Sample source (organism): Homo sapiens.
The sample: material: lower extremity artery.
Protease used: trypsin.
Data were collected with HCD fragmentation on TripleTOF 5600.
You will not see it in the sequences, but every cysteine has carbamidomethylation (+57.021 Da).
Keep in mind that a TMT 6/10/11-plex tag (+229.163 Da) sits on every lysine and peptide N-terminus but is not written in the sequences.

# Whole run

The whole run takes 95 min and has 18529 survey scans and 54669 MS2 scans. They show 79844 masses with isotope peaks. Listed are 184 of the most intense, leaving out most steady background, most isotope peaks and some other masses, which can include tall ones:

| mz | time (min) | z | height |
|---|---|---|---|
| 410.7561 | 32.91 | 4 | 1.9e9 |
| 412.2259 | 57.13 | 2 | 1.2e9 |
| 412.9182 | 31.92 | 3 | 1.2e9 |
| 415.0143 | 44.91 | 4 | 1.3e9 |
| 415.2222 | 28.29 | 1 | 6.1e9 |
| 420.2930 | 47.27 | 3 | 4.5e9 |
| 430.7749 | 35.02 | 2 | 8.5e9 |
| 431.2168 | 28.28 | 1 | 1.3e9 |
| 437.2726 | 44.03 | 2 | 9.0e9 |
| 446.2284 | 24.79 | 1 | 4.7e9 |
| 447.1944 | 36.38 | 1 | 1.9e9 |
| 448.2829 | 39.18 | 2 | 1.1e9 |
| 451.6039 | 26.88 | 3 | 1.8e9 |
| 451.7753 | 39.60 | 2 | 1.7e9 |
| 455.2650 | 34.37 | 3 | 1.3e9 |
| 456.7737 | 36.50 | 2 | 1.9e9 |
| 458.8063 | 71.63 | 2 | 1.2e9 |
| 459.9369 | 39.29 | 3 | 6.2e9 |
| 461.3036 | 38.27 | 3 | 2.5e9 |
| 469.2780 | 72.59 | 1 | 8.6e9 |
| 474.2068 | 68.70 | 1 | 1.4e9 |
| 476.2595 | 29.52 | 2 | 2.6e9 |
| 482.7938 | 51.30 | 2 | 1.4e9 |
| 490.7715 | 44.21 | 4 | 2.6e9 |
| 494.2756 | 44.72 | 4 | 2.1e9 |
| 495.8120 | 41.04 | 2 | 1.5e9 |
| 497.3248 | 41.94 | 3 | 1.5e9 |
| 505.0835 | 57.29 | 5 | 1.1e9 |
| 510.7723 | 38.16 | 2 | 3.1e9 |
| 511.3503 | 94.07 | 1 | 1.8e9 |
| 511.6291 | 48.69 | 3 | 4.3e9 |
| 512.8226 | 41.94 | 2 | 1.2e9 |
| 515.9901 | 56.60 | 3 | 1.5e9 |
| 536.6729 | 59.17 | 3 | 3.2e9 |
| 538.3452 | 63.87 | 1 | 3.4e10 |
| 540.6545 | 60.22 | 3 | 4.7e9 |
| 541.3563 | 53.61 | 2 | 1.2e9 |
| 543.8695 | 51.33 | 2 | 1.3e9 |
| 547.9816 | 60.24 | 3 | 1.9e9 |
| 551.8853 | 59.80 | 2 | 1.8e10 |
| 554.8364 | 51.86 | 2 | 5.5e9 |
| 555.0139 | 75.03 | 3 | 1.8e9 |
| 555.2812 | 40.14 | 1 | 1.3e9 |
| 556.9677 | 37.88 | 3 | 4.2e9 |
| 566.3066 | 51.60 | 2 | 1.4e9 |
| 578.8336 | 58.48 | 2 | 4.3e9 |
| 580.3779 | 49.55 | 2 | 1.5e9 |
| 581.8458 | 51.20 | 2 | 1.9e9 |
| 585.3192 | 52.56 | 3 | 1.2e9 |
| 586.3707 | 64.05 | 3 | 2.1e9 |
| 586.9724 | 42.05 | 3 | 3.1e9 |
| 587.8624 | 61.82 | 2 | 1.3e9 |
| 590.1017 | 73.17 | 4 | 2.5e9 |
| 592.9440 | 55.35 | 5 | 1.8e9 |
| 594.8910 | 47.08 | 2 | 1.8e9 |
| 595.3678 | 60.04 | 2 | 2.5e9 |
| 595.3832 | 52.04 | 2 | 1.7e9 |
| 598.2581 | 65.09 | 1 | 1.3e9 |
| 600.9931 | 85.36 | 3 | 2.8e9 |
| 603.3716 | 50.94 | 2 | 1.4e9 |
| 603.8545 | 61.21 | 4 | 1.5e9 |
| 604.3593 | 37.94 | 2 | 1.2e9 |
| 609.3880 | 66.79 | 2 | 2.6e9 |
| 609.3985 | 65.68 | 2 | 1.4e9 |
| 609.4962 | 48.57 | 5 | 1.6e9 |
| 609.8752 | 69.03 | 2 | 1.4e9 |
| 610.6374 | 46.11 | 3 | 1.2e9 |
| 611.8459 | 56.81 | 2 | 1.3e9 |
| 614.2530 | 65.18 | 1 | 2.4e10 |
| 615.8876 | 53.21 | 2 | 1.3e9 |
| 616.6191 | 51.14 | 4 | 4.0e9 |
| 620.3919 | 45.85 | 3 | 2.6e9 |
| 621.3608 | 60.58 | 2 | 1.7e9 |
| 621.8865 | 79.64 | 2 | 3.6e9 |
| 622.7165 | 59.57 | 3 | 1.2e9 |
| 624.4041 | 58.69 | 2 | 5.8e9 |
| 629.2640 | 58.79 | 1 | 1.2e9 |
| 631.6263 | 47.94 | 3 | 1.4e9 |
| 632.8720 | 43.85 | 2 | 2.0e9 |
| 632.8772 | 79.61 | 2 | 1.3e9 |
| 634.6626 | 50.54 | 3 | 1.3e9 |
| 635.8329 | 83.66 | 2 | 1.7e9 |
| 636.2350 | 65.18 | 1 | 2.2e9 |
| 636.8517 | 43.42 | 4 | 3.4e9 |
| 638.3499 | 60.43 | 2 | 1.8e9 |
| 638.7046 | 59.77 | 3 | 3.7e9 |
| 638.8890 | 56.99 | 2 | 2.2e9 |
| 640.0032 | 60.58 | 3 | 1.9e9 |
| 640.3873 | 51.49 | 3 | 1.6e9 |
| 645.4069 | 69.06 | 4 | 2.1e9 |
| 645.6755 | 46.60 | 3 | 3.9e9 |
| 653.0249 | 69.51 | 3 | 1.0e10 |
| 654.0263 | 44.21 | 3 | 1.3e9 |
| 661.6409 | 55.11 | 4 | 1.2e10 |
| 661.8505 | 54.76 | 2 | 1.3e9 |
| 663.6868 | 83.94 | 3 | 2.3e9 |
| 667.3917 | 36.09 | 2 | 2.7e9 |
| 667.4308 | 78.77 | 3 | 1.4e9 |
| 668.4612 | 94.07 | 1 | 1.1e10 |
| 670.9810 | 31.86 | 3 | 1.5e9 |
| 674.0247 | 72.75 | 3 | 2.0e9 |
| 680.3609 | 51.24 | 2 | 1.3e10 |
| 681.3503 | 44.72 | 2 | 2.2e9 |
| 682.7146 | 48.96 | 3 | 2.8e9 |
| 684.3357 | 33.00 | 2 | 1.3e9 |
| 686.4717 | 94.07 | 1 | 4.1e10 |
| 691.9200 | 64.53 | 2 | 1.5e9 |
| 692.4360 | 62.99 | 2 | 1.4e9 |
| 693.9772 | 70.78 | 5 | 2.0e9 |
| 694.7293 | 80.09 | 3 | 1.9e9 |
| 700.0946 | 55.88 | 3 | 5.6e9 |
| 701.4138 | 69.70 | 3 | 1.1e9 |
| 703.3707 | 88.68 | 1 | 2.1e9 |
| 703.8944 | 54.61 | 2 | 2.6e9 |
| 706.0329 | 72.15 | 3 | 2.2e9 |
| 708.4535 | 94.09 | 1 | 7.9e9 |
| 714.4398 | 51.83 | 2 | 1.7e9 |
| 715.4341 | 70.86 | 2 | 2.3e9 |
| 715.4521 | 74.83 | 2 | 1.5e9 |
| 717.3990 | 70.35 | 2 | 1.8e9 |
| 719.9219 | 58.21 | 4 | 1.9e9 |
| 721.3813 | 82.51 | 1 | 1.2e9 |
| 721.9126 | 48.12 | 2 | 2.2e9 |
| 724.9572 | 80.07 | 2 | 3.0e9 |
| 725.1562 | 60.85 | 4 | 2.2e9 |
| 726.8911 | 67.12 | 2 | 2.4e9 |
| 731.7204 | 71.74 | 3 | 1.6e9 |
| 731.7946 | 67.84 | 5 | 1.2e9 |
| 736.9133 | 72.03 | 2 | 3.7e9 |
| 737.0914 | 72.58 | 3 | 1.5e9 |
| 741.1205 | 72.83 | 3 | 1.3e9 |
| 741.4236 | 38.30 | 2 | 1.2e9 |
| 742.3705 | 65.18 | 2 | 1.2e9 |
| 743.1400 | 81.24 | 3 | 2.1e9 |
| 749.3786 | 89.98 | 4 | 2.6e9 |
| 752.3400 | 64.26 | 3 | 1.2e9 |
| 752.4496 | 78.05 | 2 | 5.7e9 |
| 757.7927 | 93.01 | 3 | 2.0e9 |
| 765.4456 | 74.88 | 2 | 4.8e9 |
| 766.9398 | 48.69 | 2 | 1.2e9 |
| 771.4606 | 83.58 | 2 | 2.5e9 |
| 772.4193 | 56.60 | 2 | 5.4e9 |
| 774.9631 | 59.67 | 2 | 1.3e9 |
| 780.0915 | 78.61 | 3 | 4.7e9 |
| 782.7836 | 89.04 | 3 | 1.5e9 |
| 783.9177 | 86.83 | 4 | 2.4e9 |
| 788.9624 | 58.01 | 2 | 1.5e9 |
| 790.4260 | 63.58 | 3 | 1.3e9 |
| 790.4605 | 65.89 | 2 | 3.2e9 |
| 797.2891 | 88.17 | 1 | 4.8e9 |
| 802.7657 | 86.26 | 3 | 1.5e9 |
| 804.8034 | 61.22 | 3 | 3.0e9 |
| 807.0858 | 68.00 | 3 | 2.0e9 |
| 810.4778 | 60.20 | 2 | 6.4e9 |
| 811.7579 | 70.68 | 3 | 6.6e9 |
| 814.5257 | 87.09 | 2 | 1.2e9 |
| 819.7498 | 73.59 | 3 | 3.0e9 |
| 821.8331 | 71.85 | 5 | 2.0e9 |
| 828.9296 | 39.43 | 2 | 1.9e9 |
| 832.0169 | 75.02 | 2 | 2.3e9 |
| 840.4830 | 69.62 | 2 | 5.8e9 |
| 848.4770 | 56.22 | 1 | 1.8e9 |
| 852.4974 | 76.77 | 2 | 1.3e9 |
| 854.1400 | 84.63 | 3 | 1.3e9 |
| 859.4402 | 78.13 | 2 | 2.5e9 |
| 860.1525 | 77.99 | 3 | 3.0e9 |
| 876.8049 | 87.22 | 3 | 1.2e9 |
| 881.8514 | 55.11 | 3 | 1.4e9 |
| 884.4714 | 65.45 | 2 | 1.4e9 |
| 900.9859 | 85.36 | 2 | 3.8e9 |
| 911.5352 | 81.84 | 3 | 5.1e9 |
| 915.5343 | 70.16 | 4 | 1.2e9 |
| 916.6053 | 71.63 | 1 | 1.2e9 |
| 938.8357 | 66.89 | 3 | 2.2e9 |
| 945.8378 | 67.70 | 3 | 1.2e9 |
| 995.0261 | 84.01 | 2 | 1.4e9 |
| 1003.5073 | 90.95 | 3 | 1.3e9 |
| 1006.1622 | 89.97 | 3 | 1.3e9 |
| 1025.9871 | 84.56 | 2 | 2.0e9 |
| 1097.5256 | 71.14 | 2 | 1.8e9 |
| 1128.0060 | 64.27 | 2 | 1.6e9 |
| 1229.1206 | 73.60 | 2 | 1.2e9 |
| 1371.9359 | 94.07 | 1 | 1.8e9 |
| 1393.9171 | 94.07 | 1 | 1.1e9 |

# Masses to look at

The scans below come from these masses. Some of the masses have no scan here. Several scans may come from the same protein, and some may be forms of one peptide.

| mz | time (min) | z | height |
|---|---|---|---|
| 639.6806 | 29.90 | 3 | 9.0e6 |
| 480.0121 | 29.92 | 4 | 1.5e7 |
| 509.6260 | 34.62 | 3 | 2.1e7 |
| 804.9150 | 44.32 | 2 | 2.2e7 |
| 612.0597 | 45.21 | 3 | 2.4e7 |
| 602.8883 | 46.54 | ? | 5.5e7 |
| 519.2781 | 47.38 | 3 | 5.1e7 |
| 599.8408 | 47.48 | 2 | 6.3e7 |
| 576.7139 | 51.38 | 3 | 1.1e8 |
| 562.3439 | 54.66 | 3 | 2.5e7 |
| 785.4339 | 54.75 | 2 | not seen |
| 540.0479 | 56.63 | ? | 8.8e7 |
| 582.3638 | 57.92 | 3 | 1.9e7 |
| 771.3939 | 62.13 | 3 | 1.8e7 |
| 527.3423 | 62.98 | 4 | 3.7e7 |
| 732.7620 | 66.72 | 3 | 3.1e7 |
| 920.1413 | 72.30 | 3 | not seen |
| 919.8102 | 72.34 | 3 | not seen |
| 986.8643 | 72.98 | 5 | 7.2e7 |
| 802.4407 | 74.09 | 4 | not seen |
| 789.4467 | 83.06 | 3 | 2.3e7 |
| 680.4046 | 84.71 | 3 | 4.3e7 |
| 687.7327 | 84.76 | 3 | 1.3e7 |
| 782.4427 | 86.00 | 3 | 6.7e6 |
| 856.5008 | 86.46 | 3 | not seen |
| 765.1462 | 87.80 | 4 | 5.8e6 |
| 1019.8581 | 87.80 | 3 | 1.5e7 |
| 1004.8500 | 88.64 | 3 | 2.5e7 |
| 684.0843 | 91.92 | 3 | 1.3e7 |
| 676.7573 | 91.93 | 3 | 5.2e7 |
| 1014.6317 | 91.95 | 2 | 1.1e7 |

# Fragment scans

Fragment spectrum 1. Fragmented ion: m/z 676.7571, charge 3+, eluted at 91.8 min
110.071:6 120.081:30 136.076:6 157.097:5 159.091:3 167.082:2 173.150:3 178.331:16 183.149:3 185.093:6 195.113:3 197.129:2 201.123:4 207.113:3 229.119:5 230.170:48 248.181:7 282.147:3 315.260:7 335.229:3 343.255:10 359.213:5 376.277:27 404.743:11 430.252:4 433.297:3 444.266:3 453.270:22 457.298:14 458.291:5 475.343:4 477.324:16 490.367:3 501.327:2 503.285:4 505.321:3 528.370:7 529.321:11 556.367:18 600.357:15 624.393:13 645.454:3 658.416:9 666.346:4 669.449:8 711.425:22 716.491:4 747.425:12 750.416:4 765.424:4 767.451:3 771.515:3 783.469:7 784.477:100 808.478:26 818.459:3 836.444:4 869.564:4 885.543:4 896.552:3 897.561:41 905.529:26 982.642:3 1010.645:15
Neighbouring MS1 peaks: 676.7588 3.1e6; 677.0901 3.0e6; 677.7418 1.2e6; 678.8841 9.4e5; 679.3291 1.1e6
Rank 1: INVLDLIIPPSFTK (very high, 99%)
Fragment annotation:
y1	376.277
y2	477.324
y3	624.393
y4	711.425
y5	808.478
y5++	404.743
y6	905.529
y6++	453.270
b1	343.255
b2	457.298
b3	556.367
b4	669.449
b5	784.477
b6	897.561
b7	1010.645
y6-H2O++	444.266
b5-NH3	767.451
a1	315.260
a3	528.370
a6	869.564
int. PS-CO	157.097
int. PS-H2O	167.082
int. PS	185.093
int. PP	195.113
int. LD-CO	201.123
int. LD	229.119
int. PPS	282.147
imm(F)	120.081
tag ion	230.170

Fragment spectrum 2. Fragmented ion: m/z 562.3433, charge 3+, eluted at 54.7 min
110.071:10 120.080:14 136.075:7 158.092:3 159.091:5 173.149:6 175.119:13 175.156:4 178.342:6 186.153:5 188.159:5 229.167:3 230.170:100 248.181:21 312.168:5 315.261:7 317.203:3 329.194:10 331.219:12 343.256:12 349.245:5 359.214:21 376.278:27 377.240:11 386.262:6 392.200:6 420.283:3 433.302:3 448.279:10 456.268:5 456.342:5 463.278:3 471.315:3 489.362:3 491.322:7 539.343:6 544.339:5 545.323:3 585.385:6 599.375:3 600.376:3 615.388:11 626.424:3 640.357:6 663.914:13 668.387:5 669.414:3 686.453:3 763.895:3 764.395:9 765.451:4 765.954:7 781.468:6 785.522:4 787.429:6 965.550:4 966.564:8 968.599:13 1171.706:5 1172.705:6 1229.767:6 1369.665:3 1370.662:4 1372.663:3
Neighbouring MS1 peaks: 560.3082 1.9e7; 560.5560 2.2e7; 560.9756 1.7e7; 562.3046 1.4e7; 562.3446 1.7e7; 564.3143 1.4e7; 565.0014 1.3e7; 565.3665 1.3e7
Rank 1: EPPSFLVKPGR (very high, 99%)
Fragment annotation:
y1	175.119
y3	329.194
y4	686.453
y5	785.522
y9	1229.767
y9++	615.388
y10++	663.914
b1	359.214
b2	456.268
b4	640.357
b5	787.429
y1-NH3	158.092
y3-NH3	312.168
y4-NH3	669.414
a1	331.219
imm(F)	120.080
tag ion	230.170

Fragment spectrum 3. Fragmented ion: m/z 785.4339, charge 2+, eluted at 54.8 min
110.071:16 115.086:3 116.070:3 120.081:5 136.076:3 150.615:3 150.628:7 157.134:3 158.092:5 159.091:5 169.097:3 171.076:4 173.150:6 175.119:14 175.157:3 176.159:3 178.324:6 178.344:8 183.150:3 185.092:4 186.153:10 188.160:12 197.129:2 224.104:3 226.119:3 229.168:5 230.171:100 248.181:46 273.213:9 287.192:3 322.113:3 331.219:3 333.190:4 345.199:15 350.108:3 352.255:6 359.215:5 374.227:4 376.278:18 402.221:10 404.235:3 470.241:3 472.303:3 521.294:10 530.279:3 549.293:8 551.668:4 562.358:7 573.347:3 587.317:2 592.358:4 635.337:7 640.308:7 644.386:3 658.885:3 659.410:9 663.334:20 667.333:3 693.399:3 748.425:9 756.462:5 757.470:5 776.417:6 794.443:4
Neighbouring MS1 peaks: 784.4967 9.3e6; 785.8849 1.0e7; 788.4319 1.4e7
Rank 1: DGFNITTSEK (very high, 99%)
Fragment annotation:
y1	376.278
y3	592.358
y4	693.399
y5	794.443
b1	345.199
b2	402.221
b3	549.293
b4	663.334
b5	776.417
a2	374.227
a3	521.294
a4	635.337
a5	748.425
imm(F)	120.081
tag ion	230.171

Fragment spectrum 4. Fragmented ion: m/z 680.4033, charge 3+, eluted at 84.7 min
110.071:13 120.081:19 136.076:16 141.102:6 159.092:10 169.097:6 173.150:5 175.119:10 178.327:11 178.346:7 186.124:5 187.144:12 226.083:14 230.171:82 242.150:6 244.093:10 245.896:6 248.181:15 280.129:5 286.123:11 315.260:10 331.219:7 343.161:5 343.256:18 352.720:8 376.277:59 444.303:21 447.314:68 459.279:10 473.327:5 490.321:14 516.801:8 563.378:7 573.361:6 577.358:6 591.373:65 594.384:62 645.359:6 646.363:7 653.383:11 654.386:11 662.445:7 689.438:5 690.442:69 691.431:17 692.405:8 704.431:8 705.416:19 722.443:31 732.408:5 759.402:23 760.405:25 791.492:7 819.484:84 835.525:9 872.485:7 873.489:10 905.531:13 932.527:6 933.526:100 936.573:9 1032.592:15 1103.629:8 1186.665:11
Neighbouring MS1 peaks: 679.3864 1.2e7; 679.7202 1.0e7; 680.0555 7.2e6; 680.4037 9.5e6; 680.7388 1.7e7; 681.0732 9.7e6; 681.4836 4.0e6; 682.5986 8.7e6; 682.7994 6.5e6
Rank 1: ITFVENVATLQFAK (very high, 99%)
Fragment annotation:
y1	376.277
y2	447.314
y3	594.384
y4	722.443
y5	835.525
y6	936.573
b1	343.256
b2	444.303
b3	591.373
b4	690.442
b5	819.484
b6	933.526
b7	1032.592
b8	1103.629
y3-NH3	577.358
y4-H2O	704.431
y4-NH3	705.416
b3-H2O	573.361
b9-H2O	1186.665
a1	315.260
a3	563.378
a4	662.445
a5	791.492
a6	905.531
int. EN-H2O	226.083
int. LQ	242.150
int. EN	244.093
int. VEN	343.161
imm(F)	120.081
tag ion	230.171

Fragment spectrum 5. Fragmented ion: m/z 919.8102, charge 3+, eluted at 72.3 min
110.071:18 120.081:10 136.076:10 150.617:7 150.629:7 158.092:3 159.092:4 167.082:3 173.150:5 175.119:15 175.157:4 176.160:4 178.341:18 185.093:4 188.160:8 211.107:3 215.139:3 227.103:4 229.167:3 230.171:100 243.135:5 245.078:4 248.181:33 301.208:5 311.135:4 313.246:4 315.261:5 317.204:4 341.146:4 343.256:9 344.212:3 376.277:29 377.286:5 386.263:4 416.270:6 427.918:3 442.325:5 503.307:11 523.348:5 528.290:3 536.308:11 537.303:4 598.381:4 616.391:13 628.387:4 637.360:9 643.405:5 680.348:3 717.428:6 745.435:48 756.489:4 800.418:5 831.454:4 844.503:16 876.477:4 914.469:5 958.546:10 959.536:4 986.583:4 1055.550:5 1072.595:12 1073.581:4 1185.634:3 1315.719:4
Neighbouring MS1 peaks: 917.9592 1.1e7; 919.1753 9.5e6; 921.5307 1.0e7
Rank 1: SVSLEVNNLELEDTANYTCK (very high, 99%)
Fragment annotation:
y1	376.277
y2	536.308
y3	637.360
y4	800.418
y5	914.469
b1	317.204
b2	416.270
b3	503.307
b4	616.391
b5	745.435
b6	844.503
b7	958.546
b8	1072.595
b4-H2O	598.381
b8-NH3	1055.550
imm(Y)	136.076
tag ion	230.171

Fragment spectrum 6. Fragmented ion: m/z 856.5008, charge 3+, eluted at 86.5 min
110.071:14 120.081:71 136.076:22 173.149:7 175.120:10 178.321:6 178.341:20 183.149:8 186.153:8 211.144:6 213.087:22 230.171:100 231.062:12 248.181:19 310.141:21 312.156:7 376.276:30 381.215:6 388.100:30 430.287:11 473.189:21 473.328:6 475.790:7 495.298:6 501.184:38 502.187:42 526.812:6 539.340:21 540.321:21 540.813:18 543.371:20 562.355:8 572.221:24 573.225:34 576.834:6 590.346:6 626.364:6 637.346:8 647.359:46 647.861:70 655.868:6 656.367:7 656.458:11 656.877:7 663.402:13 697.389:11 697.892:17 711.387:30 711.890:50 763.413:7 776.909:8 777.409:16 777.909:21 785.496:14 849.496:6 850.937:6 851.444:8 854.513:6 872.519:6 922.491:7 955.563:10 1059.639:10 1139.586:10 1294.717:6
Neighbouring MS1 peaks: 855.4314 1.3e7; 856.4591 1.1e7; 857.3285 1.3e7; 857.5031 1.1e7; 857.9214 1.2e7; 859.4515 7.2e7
Rank 1: SIILESTYTGTLPISVTWK (very high, 99%)
Fragment annotation:
y1	376.276
y2	562.355
y3	663.402
y5	849.496
y7	1059.639
b2	430.287
b3	543.371
b4	656.458
b5	785.496
b6	872.519
b10	1294.717
b6-H2O	854.513
b7-H2O	955.563
imm(Y)	136.076
tag ion	230.171

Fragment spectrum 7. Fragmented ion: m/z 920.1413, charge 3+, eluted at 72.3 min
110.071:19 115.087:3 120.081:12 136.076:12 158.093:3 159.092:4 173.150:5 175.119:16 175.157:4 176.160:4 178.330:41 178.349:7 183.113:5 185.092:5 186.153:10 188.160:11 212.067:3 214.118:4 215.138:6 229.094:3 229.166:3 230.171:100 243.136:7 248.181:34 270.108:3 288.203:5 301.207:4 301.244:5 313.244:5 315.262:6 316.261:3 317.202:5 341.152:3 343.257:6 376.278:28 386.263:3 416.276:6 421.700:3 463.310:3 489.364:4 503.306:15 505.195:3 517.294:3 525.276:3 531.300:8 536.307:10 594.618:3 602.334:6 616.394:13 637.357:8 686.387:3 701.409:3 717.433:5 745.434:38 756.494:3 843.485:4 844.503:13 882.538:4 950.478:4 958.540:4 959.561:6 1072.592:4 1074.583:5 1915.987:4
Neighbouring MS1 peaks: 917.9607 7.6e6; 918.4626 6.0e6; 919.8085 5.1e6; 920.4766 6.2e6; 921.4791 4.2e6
Rank 1: SVSLEVNNLELEDTANYTCK selected as M+1 (very high, 98%)
Fragment annotation:
y1	376.278
y2	536.307
y3	637.357
b1	317.202
b2	416.276
b3	503.306
b4	616.394
b5	745.434
b6	844.503
b7	958.540
b8	1072.592
imm(Y)	136.076
tag ion	230.171

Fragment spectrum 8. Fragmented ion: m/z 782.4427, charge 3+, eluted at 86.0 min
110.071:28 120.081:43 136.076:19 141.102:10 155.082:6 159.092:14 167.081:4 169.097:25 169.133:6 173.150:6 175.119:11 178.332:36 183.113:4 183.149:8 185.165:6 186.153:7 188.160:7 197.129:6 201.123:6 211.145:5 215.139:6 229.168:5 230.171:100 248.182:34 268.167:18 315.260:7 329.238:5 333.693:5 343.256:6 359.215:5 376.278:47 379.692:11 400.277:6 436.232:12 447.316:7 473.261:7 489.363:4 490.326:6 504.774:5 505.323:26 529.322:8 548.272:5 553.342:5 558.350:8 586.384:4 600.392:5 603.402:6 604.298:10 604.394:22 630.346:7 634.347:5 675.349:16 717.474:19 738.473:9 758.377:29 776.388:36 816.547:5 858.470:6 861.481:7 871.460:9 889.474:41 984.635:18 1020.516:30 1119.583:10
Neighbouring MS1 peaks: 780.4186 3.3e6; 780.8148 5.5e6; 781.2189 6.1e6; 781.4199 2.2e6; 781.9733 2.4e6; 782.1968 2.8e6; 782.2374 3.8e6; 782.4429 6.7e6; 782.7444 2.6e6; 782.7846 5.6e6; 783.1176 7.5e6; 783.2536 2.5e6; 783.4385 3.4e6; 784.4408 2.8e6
Rank 1: ENMATLMVLEPAVIVEK (high, 90%)
Fragment annotation:
y1	376.278
y2	505.323
y3	604.394
y4	717.474
y5	816.547
y7	984.635
b1	359.215
b2	473.261
b3	604.298
b4	675.349
b5	776.388
b6	889.474
b7	1020.516
b8	1119.583
y3-H2O	586.384
b5-H2O	758.377
b6-H2O	871.460
a6	861.481
int. PAV	268.167
tag ion	230.171

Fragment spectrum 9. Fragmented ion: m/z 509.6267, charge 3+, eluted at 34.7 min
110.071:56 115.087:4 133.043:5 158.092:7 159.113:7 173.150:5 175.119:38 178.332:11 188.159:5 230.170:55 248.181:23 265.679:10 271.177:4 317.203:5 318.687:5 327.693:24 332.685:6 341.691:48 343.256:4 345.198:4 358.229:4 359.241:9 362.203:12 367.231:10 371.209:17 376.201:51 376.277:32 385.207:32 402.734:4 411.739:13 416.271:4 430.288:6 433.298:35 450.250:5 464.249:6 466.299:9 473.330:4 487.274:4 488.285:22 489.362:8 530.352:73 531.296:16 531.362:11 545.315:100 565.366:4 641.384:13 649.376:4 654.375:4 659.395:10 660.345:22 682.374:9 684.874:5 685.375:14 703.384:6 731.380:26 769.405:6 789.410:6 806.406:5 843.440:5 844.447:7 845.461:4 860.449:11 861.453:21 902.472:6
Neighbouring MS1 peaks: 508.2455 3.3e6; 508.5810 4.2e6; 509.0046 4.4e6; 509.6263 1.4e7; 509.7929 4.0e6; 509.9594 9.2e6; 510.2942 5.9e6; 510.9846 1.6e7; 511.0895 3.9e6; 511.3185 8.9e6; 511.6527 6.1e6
Rank 1: LSDHSVEPGK (very high, 99%)
Fragment annotation:
y1	376.277
y2	433.298
y3	530.352
y3++	265.679
y4	659.395
b1	343.256
b2	430.288
b3	545.315
b4	682.374
b4++	341.691
b5	769.405
b5++	385.207
y2-NH3	416.271
y4-H2O	641.384
b4-H2O++	332.685
b5-H2O++	376.201
a4	654.375
imm(H)	110.071
tag ion	230.170
Another precursor seems to contribute: SVDEALR, 2+, precursor 509.79. Ions: y1 175.119, y3 359.241, y4 488.285, b3 531.296, b4 660.345, b5 731.380

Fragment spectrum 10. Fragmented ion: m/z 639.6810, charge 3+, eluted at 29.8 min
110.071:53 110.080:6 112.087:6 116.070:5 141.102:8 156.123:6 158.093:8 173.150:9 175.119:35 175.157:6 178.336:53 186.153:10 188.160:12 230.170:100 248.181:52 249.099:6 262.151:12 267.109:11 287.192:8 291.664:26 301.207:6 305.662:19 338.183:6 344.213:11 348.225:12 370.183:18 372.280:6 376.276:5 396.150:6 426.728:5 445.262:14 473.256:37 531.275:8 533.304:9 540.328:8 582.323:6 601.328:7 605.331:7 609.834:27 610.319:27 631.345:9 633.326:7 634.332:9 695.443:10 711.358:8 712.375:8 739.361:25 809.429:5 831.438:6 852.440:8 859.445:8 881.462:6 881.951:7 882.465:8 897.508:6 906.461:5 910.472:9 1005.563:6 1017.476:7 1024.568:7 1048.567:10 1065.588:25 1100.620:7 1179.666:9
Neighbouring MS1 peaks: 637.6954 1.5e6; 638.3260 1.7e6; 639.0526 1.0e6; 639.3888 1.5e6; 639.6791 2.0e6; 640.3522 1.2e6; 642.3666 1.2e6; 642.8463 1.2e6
Rank 1: NEHELPASDKYR (very high, 99%)
Fragment annotation:
y1	175.119
y2	338.183
y3	695.443
y3++	348.225
y5	897.508
y7	1065.588
y7++	533.304
b1	344.213
b2	473.256
b3	610.319
b3++	305.662
b4	739.361
b4++	370.183
b5	852.440
b5++	426.728
y1-NH3	158.093
y7-NH3	1048.567
a2	445.262
a3	582.323
int. EHE	396.150
imm(H)	110.071
imm(R-NH3)	112.087
tag ion	230.170

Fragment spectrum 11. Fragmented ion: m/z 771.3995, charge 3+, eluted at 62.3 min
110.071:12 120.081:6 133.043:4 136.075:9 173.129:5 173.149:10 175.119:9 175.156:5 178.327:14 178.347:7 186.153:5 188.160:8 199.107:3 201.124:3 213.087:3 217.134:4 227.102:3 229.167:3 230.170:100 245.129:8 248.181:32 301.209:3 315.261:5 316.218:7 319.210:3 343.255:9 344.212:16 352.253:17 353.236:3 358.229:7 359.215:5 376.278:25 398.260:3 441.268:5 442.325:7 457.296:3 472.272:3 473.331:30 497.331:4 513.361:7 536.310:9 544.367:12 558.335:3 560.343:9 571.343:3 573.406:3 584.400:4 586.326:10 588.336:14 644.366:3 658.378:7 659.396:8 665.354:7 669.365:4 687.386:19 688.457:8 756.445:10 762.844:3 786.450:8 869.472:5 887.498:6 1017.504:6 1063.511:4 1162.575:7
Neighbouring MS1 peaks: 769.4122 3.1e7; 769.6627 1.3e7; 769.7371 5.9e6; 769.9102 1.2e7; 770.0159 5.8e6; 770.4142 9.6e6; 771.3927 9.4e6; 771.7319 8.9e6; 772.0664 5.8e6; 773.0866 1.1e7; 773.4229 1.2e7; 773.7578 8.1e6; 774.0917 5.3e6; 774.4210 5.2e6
Rank 1: AGPMTVTVGETCTLECK (high, 90%)
Fragment annotation:
y1	376.278
y2	536.310
y3	665.354
b1	301.209
b2	358.229
b4	586.326
b6	786.450
b7	887.498
b5-H2O	669.365
b7-H2O	869.472
a4	558.335
imm(C(cam))	133.043
tag ion	230.170

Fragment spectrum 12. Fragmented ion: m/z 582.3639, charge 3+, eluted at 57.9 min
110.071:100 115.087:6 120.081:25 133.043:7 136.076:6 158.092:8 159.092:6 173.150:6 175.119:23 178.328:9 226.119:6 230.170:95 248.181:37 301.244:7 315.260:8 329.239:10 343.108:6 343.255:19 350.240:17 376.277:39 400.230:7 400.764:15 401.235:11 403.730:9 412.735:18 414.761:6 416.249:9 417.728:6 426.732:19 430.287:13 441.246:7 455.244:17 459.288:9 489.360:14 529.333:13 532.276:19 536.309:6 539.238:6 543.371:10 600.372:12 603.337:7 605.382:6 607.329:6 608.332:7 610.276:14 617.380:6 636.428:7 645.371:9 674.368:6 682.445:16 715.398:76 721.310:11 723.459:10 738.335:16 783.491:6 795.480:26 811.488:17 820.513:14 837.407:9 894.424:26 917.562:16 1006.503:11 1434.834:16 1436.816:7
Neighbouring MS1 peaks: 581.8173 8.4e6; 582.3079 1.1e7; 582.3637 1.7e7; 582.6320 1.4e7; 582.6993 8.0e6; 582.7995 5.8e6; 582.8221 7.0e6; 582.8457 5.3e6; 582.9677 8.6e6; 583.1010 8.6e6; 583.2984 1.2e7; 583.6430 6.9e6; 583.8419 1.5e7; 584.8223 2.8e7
Rank 1: VTLREPPSFIK (very high, 99%)
Fragment annotation:
y1	376.277
y2	489.360
y3	636.428
y4	723.459
y5	820.513
y6	917.562
y6++	459.288
b1	329.239
b2	430.287
b3	543.371
b4++	350.240
b5++	414.761
b4-NH3	682.445
b5-NH3	811.488
a1	301.244
imm(F)	120.081
tag ion	230.170
Another precursor seems to contribute: LWADHGVQACFGR, 3+, precursor 582.63. Ions: y1 175.119, b2 529.333, y4 539.238, b3 600.372, y5 610.276, b4 715.398, y6 738.335, y7 837.407, y8 894.424

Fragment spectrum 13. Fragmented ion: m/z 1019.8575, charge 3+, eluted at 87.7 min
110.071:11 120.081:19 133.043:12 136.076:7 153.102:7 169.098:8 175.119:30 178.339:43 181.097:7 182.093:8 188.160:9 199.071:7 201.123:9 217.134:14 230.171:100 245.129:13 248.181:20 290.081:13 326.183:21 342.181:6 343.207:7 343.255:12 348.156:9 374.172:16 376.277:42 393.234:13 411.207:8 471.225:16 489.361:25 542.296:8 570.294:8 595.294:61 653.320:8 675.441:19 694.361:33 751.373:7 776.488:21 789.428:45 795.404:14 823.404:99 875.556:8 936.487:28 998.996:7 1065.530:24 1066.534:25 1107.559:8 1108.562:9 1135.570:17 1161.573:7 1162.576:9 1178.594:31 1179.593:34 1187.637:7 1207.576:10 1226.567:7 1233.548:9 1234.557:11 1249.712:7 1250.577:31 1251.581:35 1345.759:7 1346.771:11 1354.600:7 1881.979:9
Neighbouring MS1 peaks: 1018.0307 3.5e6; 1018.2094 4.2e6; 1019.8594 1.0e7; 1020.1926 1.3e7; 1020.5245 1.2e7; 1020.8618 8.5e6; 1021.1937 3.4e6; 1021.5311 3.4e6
Rank 1: YSDVELECEVTGTPPFEVTWLK (very high, 99%)
Fragment annotation:
y1	376.277
y2	489.361
y3	675.441
y4	776.488
y5	875.556
b1	393.234
b3	595.294
b4	694.361
b5	823.404
b6	936.487
b7	1065.530
b9	1354.600
a5	795.404
int. PPF	342.181
int. PFE	374.172
int. PPFE	471.225
int. PPFEV	570.294
imm(F)	120.081
imm(C(cam))	133.043
imm(Y)	136.076
tag ion	230.171
b7 iso1	1066.534

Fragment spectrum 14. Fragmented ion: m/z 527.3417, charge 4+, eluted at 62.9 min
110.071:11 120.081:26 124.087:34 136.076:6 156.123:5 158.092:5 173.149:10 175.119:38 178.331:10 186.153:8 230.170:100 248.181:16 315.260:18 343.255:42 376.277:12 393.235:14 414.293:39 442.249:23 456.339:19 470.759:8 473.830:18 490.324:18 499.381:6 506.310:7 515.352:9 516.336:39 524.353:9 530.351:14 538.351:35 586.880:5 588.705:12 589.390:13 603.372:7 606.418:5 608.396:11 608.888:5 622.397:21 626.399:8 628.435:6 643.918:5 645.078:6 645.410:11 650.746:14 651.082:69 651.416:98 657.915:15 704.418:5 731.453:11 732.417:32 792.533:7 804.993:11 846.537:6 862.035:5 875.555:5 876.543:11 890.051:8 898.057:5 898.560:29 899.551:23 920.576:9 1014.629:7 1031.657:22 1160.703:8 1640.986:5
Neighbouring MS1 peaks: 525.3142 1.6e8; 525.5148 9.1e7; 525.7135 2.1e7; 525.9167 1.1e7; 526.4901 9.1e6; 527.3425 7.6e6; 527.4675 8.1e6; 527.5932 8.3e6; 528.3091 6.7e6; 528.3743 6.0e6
Rank 1: LFVKEPAAFLKR (very high, 99%)
Fragment annotation:
y1	175.119
y4	792.533
y7	1031.657
y7++	516.336
y8	1160.703
y11+++	588.705
b1	343.255
b2	490.324
b3	589.390
b4++	473.830
b5++	538.351
b6++	586.880
b7++	622.397
b8++	657.915
b9++	731.453
y1-NH3	158.092
y2-NH3	515.352
y3-NH3	628.435
y5-NH3	846.537
y7-NH3	1014.629
a1	315.260
imm(F)	120.081
tag ion	230.170

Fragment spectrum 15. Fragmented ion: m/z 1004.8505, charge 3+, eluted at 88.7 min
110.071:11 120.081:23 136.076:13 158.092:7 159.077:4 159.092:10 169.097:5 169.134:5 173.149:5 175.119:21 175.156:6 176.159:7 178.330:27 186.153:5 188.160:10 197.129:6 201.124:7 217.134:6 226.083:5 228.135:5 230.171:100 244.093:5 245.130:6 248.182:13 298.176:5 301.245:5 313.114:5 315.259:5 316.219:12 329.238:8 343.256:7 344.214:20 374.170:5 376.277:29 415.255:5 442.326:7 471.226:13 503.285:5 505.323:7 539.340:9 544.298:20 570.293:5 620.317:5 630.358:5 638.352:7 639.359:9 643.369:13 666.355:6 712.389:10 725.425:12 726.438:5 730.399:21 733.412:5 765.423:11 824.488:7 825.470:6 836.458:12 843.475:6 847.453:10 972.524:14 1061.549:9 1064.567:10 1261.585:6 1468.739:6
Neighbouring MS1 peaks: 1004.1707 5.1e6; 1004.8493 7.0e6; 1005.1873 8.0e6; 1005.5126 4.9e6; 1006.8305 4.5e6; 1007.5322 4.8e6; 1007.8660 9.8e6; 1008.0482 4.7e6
Rank 1: NAEVSLECELSGTPPFEVVWYK (very high, 99%)
Fragment annotation:
y1	376.277
y2	539.340
y3	725.425
y4	824.488
b1	344.214
b2	415.255
b3	544.298
b4	643.369
b5	730.399
b6	843.475
b7	972.524
b9	1261.585
b5-H2O	712.389
b6-H2O	825.470
a1	316.219
int. PFE	374.170
int. PPFE	471.226
int. PPFEV	570.293
imm(F)	120.081
imm(Y)	136.076
imm(W)	159.092
tag ion	230.171

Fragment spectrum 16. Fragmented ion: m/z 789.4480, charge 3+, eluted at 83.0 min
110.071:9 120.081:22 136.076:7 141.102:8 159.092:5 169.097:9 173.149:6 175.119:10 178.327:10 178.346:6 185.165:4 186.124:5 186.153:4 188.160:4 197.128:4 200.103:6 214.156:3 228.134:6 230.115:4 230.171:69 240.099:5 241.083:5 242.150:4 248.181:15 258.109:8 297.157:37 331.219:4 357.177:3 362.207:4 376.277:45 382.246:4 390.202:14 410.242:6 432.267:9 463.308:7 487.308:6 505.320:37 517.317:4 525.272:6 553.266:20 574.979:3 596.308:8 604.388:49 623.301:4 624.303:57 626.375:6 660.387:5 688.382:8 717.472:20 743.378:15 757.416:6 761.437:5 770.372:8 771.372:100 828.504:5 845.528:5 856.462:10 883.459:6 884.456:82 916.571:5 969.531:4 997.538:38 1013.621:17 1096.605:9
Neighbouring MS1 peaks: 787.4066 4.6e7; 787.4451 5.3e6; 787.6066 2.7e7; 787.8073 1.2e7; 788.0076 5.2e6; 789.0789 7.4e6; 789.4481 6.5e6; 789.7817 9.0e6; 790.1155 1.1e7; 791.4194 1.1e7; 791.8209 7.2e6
Rank 1: CYAFLLVQEPAQIVEK (very high, 99%)
Fragment annotation:
y1	376.277
y2	505.320
y3	604.388
y4	717.472
y5	845.528
y6	916.571
y7	1013.621
b1	390.202
b2	553.266
b3	624.303
b4	771.372
b5	884.456
b6	997.538
b7	1096.605
y2-H2O	487.308
y5-NH3	828.504
a1	362.207
a2	525.272
a3	596.308
a4	743.378
a5	856.462
int. PA-CO	141.102
int. PA	169.097
int. AQ	200.103
int. QI-CO	214.156
int. VQ	228.134
int. QE-CO	230.115
int. QE-H2O	240.099
int. QI	242.150
int. QE	258.109
int. PAQ	297.157
int. VQE	357.177
int. PAQI	410.242
imm(F)	120.081
imm(Y)	136.076
tag ion	230.171

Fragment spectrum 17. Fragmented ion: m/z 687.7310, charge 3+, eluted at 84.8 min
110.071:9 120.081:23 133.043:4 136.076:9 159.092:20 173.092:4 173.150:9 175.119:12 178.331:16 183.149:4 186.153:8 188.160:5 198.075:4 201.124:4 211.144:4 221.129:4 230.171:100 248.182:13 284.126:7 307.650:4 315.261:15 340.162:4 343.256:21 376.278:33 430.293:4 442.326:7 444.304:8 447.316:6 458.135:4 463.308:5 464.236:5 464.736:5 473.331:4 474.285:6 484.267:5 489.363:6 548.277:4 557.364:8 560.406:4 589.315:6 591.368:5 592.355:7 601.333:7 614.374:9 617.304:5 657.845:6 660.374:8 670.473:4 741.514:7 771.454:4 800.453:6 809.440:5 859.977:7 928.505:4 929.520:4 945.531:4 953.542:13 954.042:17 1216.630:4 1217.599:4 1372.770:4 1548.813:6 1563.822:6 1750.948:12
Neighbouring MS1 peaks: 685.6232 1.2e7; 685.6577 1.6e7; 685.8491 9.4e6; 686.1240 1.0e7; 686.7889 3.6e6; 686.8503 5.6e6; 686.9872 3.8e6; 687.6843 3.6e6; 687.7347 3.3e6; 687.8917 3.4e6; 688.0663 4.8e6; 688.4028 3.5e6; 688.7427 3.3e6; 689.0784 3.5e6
Rank 1: ITFVENVATLQFAK, carrying a sodium ion in place of a proton (+21.982 Da) at an undetermined site (very low, 25%)
Fragment annotation:
y1	376.278
y2	447.316
y13++	859.977
b1	343.256
b2	444.304
b3	591.368
y2-NH3	430.293
a1	315.261
imm(F)	120.081
tag ion	230.171

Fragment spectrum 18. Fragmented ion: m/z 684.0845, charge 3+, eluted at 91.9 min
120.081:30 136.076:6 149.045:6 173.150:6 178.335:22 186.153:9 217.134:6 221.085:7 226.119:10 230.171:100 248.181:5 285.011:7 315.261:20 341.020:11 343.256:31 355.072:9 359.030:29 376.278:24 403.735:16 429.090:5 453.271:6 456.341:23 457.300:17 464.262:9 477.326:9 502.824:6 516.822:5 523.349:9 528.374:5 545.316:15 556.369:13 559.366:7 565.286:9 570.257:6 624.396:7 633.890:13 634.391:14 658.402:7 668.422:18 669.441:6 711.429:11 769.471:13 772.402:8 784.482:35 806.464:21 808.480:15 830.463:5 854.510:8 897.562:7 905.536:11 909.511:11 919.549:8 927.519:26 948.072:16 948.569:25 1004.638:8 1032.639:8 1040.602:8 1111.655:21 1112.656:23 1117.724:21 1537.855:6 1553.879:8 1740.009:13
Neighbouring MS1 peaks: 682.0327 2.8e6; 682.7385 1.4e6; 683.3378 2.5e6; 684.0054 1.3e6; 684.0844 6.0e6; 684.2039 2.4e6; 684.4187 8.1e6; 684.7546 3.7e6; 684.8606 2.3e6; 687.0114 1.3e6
Against scan 1, this peptide measures about 21.98 Da heavier. The peaks in common include that scan's b3, y1, y2, y3, y4, y5, y6 and y6++. Shifted by that mass: scan 1's b5 to 806.464, b6 to 919.549, b7 to 1032.639.
Rank 1: INVLDLIIPPSFTK plus a sodium ion in place of a proton (+21.982 Da), site not determined (high, 90%)
Fragment annotation:
y1	376.278
y2	477.326
y3	624.396
y4	711.429
y5	808.480
y6	905.536
y6++	453.271
y13++	854.510
b1	343.256
b2	457.300
b3	556.369
b5	806.464
b6	919.549
b7	1032.639
a1	315.261
a3	528.374
a7	1004.638
imm(F)	120.081
tag ion	230.171

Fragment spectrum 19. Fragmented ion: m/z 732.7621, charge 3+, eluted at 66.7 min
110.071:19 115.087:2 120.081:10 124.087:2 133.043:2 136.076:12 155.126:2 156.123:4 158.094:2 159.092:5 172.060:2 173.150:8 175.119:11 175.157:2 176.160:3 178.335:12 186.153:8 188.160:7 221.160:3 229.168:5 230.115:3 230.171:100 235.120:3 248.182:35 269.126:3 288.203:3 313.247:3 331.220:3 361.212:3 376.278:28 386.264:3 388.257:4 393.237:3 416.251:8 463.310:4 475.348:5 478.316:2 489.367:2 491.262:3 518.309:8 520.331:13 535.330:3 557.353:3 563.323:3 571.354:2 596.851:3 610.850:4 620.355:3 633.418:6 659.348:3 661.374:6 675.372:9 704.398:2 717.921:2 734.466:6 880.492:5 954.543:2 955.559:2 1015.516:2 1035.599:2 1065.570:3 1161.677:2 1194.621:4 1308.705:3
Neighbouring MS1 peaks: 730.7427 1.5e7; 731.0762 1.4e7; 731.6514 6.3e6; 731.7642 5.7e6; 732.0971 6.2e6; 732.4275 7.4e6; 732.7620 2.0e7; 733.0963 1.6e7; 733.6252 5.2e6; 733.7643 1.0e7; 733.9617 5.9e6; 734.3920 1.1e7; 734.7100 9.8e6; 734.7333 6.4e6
Rank 1: WFKDGQELTLGSK (very high, 99%)
Fragment annotation:
y1	376.278
y2	463.310
y3	520.331
y4	633.418
y5	734.466
y9	1161.677
b1	416.251
b2	563.323
b4	1035.599
b4++	518.309
b6++	610.850
b7++	675.372
a1	388.257
a2	535.330
imm(F)	120.081
imm(W)	159.092
tag ion	230.171

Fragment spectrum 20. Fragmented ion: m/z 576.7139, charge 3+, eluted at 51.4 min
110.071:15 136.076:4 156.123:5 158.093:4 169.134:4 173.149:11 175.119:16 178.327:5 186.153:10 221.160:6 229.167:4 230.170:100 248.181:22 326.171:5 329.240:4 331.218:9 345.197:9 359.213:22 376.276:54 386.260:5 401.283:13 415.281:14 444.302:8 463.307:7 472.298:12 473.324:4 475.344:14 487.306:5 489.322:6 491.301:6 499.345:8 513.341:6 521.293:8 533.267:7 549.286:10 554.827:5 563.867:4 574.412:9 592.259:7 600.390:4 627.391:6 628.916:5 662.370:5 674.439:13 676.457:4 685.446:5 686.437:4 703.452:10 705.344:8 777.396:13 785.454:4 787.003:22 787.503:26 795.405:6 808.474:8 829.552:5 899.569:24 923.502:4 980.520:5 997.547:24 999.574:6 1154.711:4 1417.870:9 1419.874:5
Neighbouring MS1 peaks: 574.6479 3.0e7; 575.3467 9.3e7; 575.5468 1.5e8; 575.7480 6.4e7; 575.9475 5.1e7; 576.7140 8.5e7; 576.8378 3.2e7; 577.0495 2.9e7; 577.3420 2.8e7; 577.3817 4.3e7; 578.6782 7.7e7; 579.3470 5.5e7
Rank 1: ELKPVEVVK (very high, 99%)
Fragment annotation:
y1	376.276
y2	475.344
y3	574.412
y4	703.452
y6	899.569
y7++	628.916
b1	359.213
b2	472.298
b3	829.552
b3++	415.281
b5++	513.341
b6	1154.711
b7++	627.391
y4-H2O	685.446
y4-NH3	686.437
y8-H2O++	676.457
a1	331.218
a2	444.302
int. PVE	326.171
tag ion	230.170

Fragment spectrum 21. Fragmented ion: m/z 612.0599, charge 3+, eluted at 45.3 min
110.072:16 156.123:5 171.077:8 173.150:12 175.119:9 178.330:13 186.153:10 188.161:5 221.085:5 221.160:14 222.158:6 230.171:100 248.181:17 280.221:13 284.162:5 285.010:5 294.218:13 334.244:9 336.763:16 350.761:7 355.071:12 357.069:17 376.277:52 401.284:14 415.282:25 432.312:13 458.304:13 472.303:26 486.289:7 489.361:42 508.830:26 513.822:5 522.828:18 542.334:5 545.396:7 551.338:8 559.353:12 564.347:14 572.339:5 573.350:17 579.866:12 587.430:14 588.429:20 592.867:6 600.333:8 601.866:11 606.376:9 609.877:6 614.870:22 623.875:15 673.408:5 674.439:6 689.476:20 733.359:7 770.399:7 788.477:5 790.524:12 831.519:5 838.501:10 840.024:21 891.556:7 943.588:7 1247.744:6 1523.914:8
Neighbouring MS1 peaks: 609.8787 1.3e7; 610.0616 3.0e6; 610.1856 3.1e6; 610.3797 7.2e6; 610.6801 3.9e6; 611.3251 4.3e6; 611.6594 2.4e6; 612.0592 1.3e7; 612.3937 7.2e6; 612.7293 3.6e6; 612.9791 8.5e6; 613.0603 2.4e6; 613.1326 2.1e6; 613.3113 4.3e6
Rank 1: KIENTTTVLK (very high, 99%)
Fragment annotation:
y1	376.277
y2	489.361
y3	588.429
y4	689.476
y5	790.524
y9	1247.744
b1	587.430
b1++	294.218
b2++	350.761
b3++	415.282
b4++	472.303
b5++	522.828
b6++	573.350
b7++	623.875
b8++	673.408
b5-H2O++	513.822
b6-H2O++	564.347
b7-H2O++	614.870
tag ion	230.171

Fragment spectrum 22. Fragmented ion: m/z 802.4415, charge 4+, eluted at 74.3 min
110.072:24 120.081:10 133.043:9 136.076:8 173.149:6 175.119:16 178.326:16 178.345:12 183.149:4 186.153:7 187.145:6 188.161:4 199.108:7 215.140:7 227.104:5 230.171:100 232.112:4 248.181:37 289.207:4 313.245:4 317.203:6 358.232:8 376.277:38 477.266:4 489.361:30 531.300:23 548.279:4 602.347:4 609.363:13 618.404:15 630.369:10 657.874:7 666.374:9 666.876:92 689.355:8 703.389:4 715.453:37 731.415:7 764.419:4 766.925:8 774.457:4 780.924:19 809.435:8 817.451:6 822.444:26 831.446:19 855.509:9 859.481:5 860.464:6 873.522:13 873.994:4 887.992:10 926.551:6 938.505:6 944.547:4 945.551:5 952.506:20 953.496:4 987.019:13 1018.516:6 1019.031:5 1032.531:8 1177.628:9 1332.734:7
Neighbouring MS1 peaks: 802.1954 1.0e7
Rank 1: SVDVTEKDPMTLECVVAGTPELK selected as M+1 (very high, 99%)
Fragment annotation:
y1	376.277
y2	489.361
y3	618.404
y4	715.453
y4++	358.232
y6	873.522
b1	317.203
b3	531.300
b4	630.369
b5	731.415
b6	860.464
b7++	609.363
b8	1332.734
b8++	666.876
b10++	780.924
b11++	831.446
b12++	887.992
b13++	952.506
b14++	1032.531
y6-H2O	855.509
y7-H2O	926.551
y12-NH3++	764.419
b8-H2O++	657.874
b11-H2O++	822.444
a1	289.207
int. TL-CO	187.145
int. TP	199.108
int. TL	215.140
int. PE	227.104
int. TEKD	703.389
imm(C(cam))	133.043
tag ion	230.171

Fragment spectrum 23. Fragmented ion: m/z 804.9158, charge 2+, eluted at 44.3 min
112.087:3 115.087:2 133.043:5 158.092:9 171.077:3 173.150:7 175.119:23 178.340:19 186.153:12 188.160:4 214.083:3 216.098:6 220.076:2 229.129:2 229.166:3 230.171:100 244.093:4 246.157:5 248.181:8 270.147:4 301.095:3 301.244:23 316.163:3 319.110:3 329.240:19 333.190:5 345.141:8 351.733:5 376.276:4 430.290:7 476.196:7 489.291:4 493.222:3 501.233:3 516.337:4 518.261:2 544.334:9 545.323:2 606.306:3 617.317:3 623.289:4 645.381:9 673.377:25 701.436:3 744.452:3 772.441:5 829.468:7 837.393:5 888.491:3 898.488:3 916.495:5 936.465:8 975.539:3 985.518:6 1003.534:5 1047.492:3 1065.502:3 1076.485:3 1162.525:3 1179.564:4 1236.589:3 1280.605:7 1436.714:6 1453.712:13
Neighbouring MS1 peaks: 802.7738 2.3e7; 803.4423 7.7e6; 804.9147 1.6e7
Rank 1: VTNEVGSSICSAR (very high, 99%)
Fragment annotation:
y1	175.119
y2	246.157
y3	333.190
y4	493.222
y5	606.306
y8	837.393
y9	936.465
y10	1065.502
y11	1179.564
y12	1280.605
b1	329.240
b2	430.290
b3	544.334
b4	673.377
b5	772.441
b6	829.468
b7	916.495
b8	1003.534
y1-NH3	158.092
y2-NH3	229.129
y3-NH3	316.163
y4-NH3	476.196
y10-H2O	1047.492
y11-NH3	1162.525
b7-H2O	898.488
b8-H2O	985.518
a1	301.244
a3	516.337
a4	645.381
a5	744.452
a8	975.539
int. TN	216.098
int. NE	244.093
int. CSA	319.110
int. TNE	345.141
imm(R-NH3)	112.087
imm(C(cam))	133.043
tag ion	230.171

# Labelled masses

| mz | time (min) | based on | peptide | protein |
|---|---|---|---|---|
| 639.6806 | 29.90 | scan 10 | NEHELPASDKYR | TTN |
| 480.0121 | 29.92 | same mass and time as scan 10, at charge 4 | NEHELPASDKYR | TTN |
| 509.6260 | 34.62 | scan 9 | LSDHSVEPGK | TTN |
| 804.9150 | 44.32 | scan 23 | VTNEVGSSICSAR | TTN |
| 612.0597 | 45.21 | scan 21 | KIENTTTVLK | TTN |
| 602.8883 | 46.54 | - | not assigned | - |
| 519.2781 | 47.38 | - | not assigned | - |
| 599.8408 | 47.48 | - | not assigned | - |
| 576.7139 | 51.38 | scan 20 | ELKPVEVVK | TTN |
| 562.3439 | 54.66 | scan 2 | EPPSFLVKPGR | TTN |
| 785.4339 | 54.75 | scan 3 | DGFNITTSEK | TTN |
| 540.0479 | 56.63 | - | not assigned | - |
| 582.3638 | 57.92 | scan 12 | VTLREPPSFIK | TTN |
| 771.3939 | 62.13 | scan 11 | AGPMTVTVGETCTLECK | TTN |
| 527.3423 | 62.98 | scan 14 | LFVKEPAAFLKR | TTN |
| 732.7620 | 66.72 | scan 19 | WFKDGQELTLGSK | TTN |
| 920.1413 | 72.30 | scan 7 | SVSLEVNNLELEDTANYTCK selected as M+1 | TTN |
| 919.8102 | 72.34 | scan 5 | SVSLEVNNLELEDTANYTCK | TTN |
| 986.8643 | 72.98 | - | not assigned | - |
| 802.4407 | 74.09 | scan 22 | SVDVTEKDPMTLECVVAGTPELK selected as M+1 | TTN |
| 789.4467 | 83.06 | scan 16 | CYAFLLVQEPAQIVEK | TTN |
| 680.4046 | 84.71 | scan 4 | ITFVENVATLQFAK | TTN |
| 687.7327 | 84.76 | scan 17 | ITFVENVATLQFAK plus a sodium ion in place of a proton (+21.982 Da), site not determined (only a guess) | TTN, if the peptide is right |
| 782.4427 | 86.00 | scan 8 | ENMATLMVLEPAVIVEK | TTN |
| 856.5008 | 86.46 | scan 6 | SIILESTYTGTLPISVTWK | TTN |
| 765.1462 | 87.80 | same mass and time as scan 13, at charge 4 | YSDVELECEVTGTPPFEVTWLK | TTN |
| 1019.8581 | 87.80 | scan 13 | YSDVELECEVTGTPPFEVTWLK | TTN |
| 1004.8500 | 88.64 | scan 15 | NAEVSLECELSGTPPFEVVWYK | TTN |
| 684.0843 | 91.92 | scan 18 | INVLDLIIPPSFTK plus a sodium ion in place of a proton (+21.982 Da), site not determined | TTN |
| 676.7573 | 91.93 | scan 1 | INVLDLIIPPSFTK | TTN |
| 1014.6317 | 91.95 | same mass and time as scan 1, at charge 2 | INVLDLIIPPSFTK | TTN |

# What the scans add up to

- Scans 1, 2, 3, 4, 5, 6, 7, 8, 9, 10, 11, 12, 13, 14, 15, 16, 18, 19, 20, 21, 22 and 23: 20 peptides of Titin (TTN, Q8WZ42). These scans cover residues 5394-5417, 5539-5551, 5593-5606, 5887-5917, 5980-5989, 6058-6073, 6076-6098, 6218-6237, 6255-6265, 6387-6398, 6458-6479, 6586-6599, 6620-6653, 6907-6947 and 6949-6958 of its 34350 residues. Scan 17 may belong here too.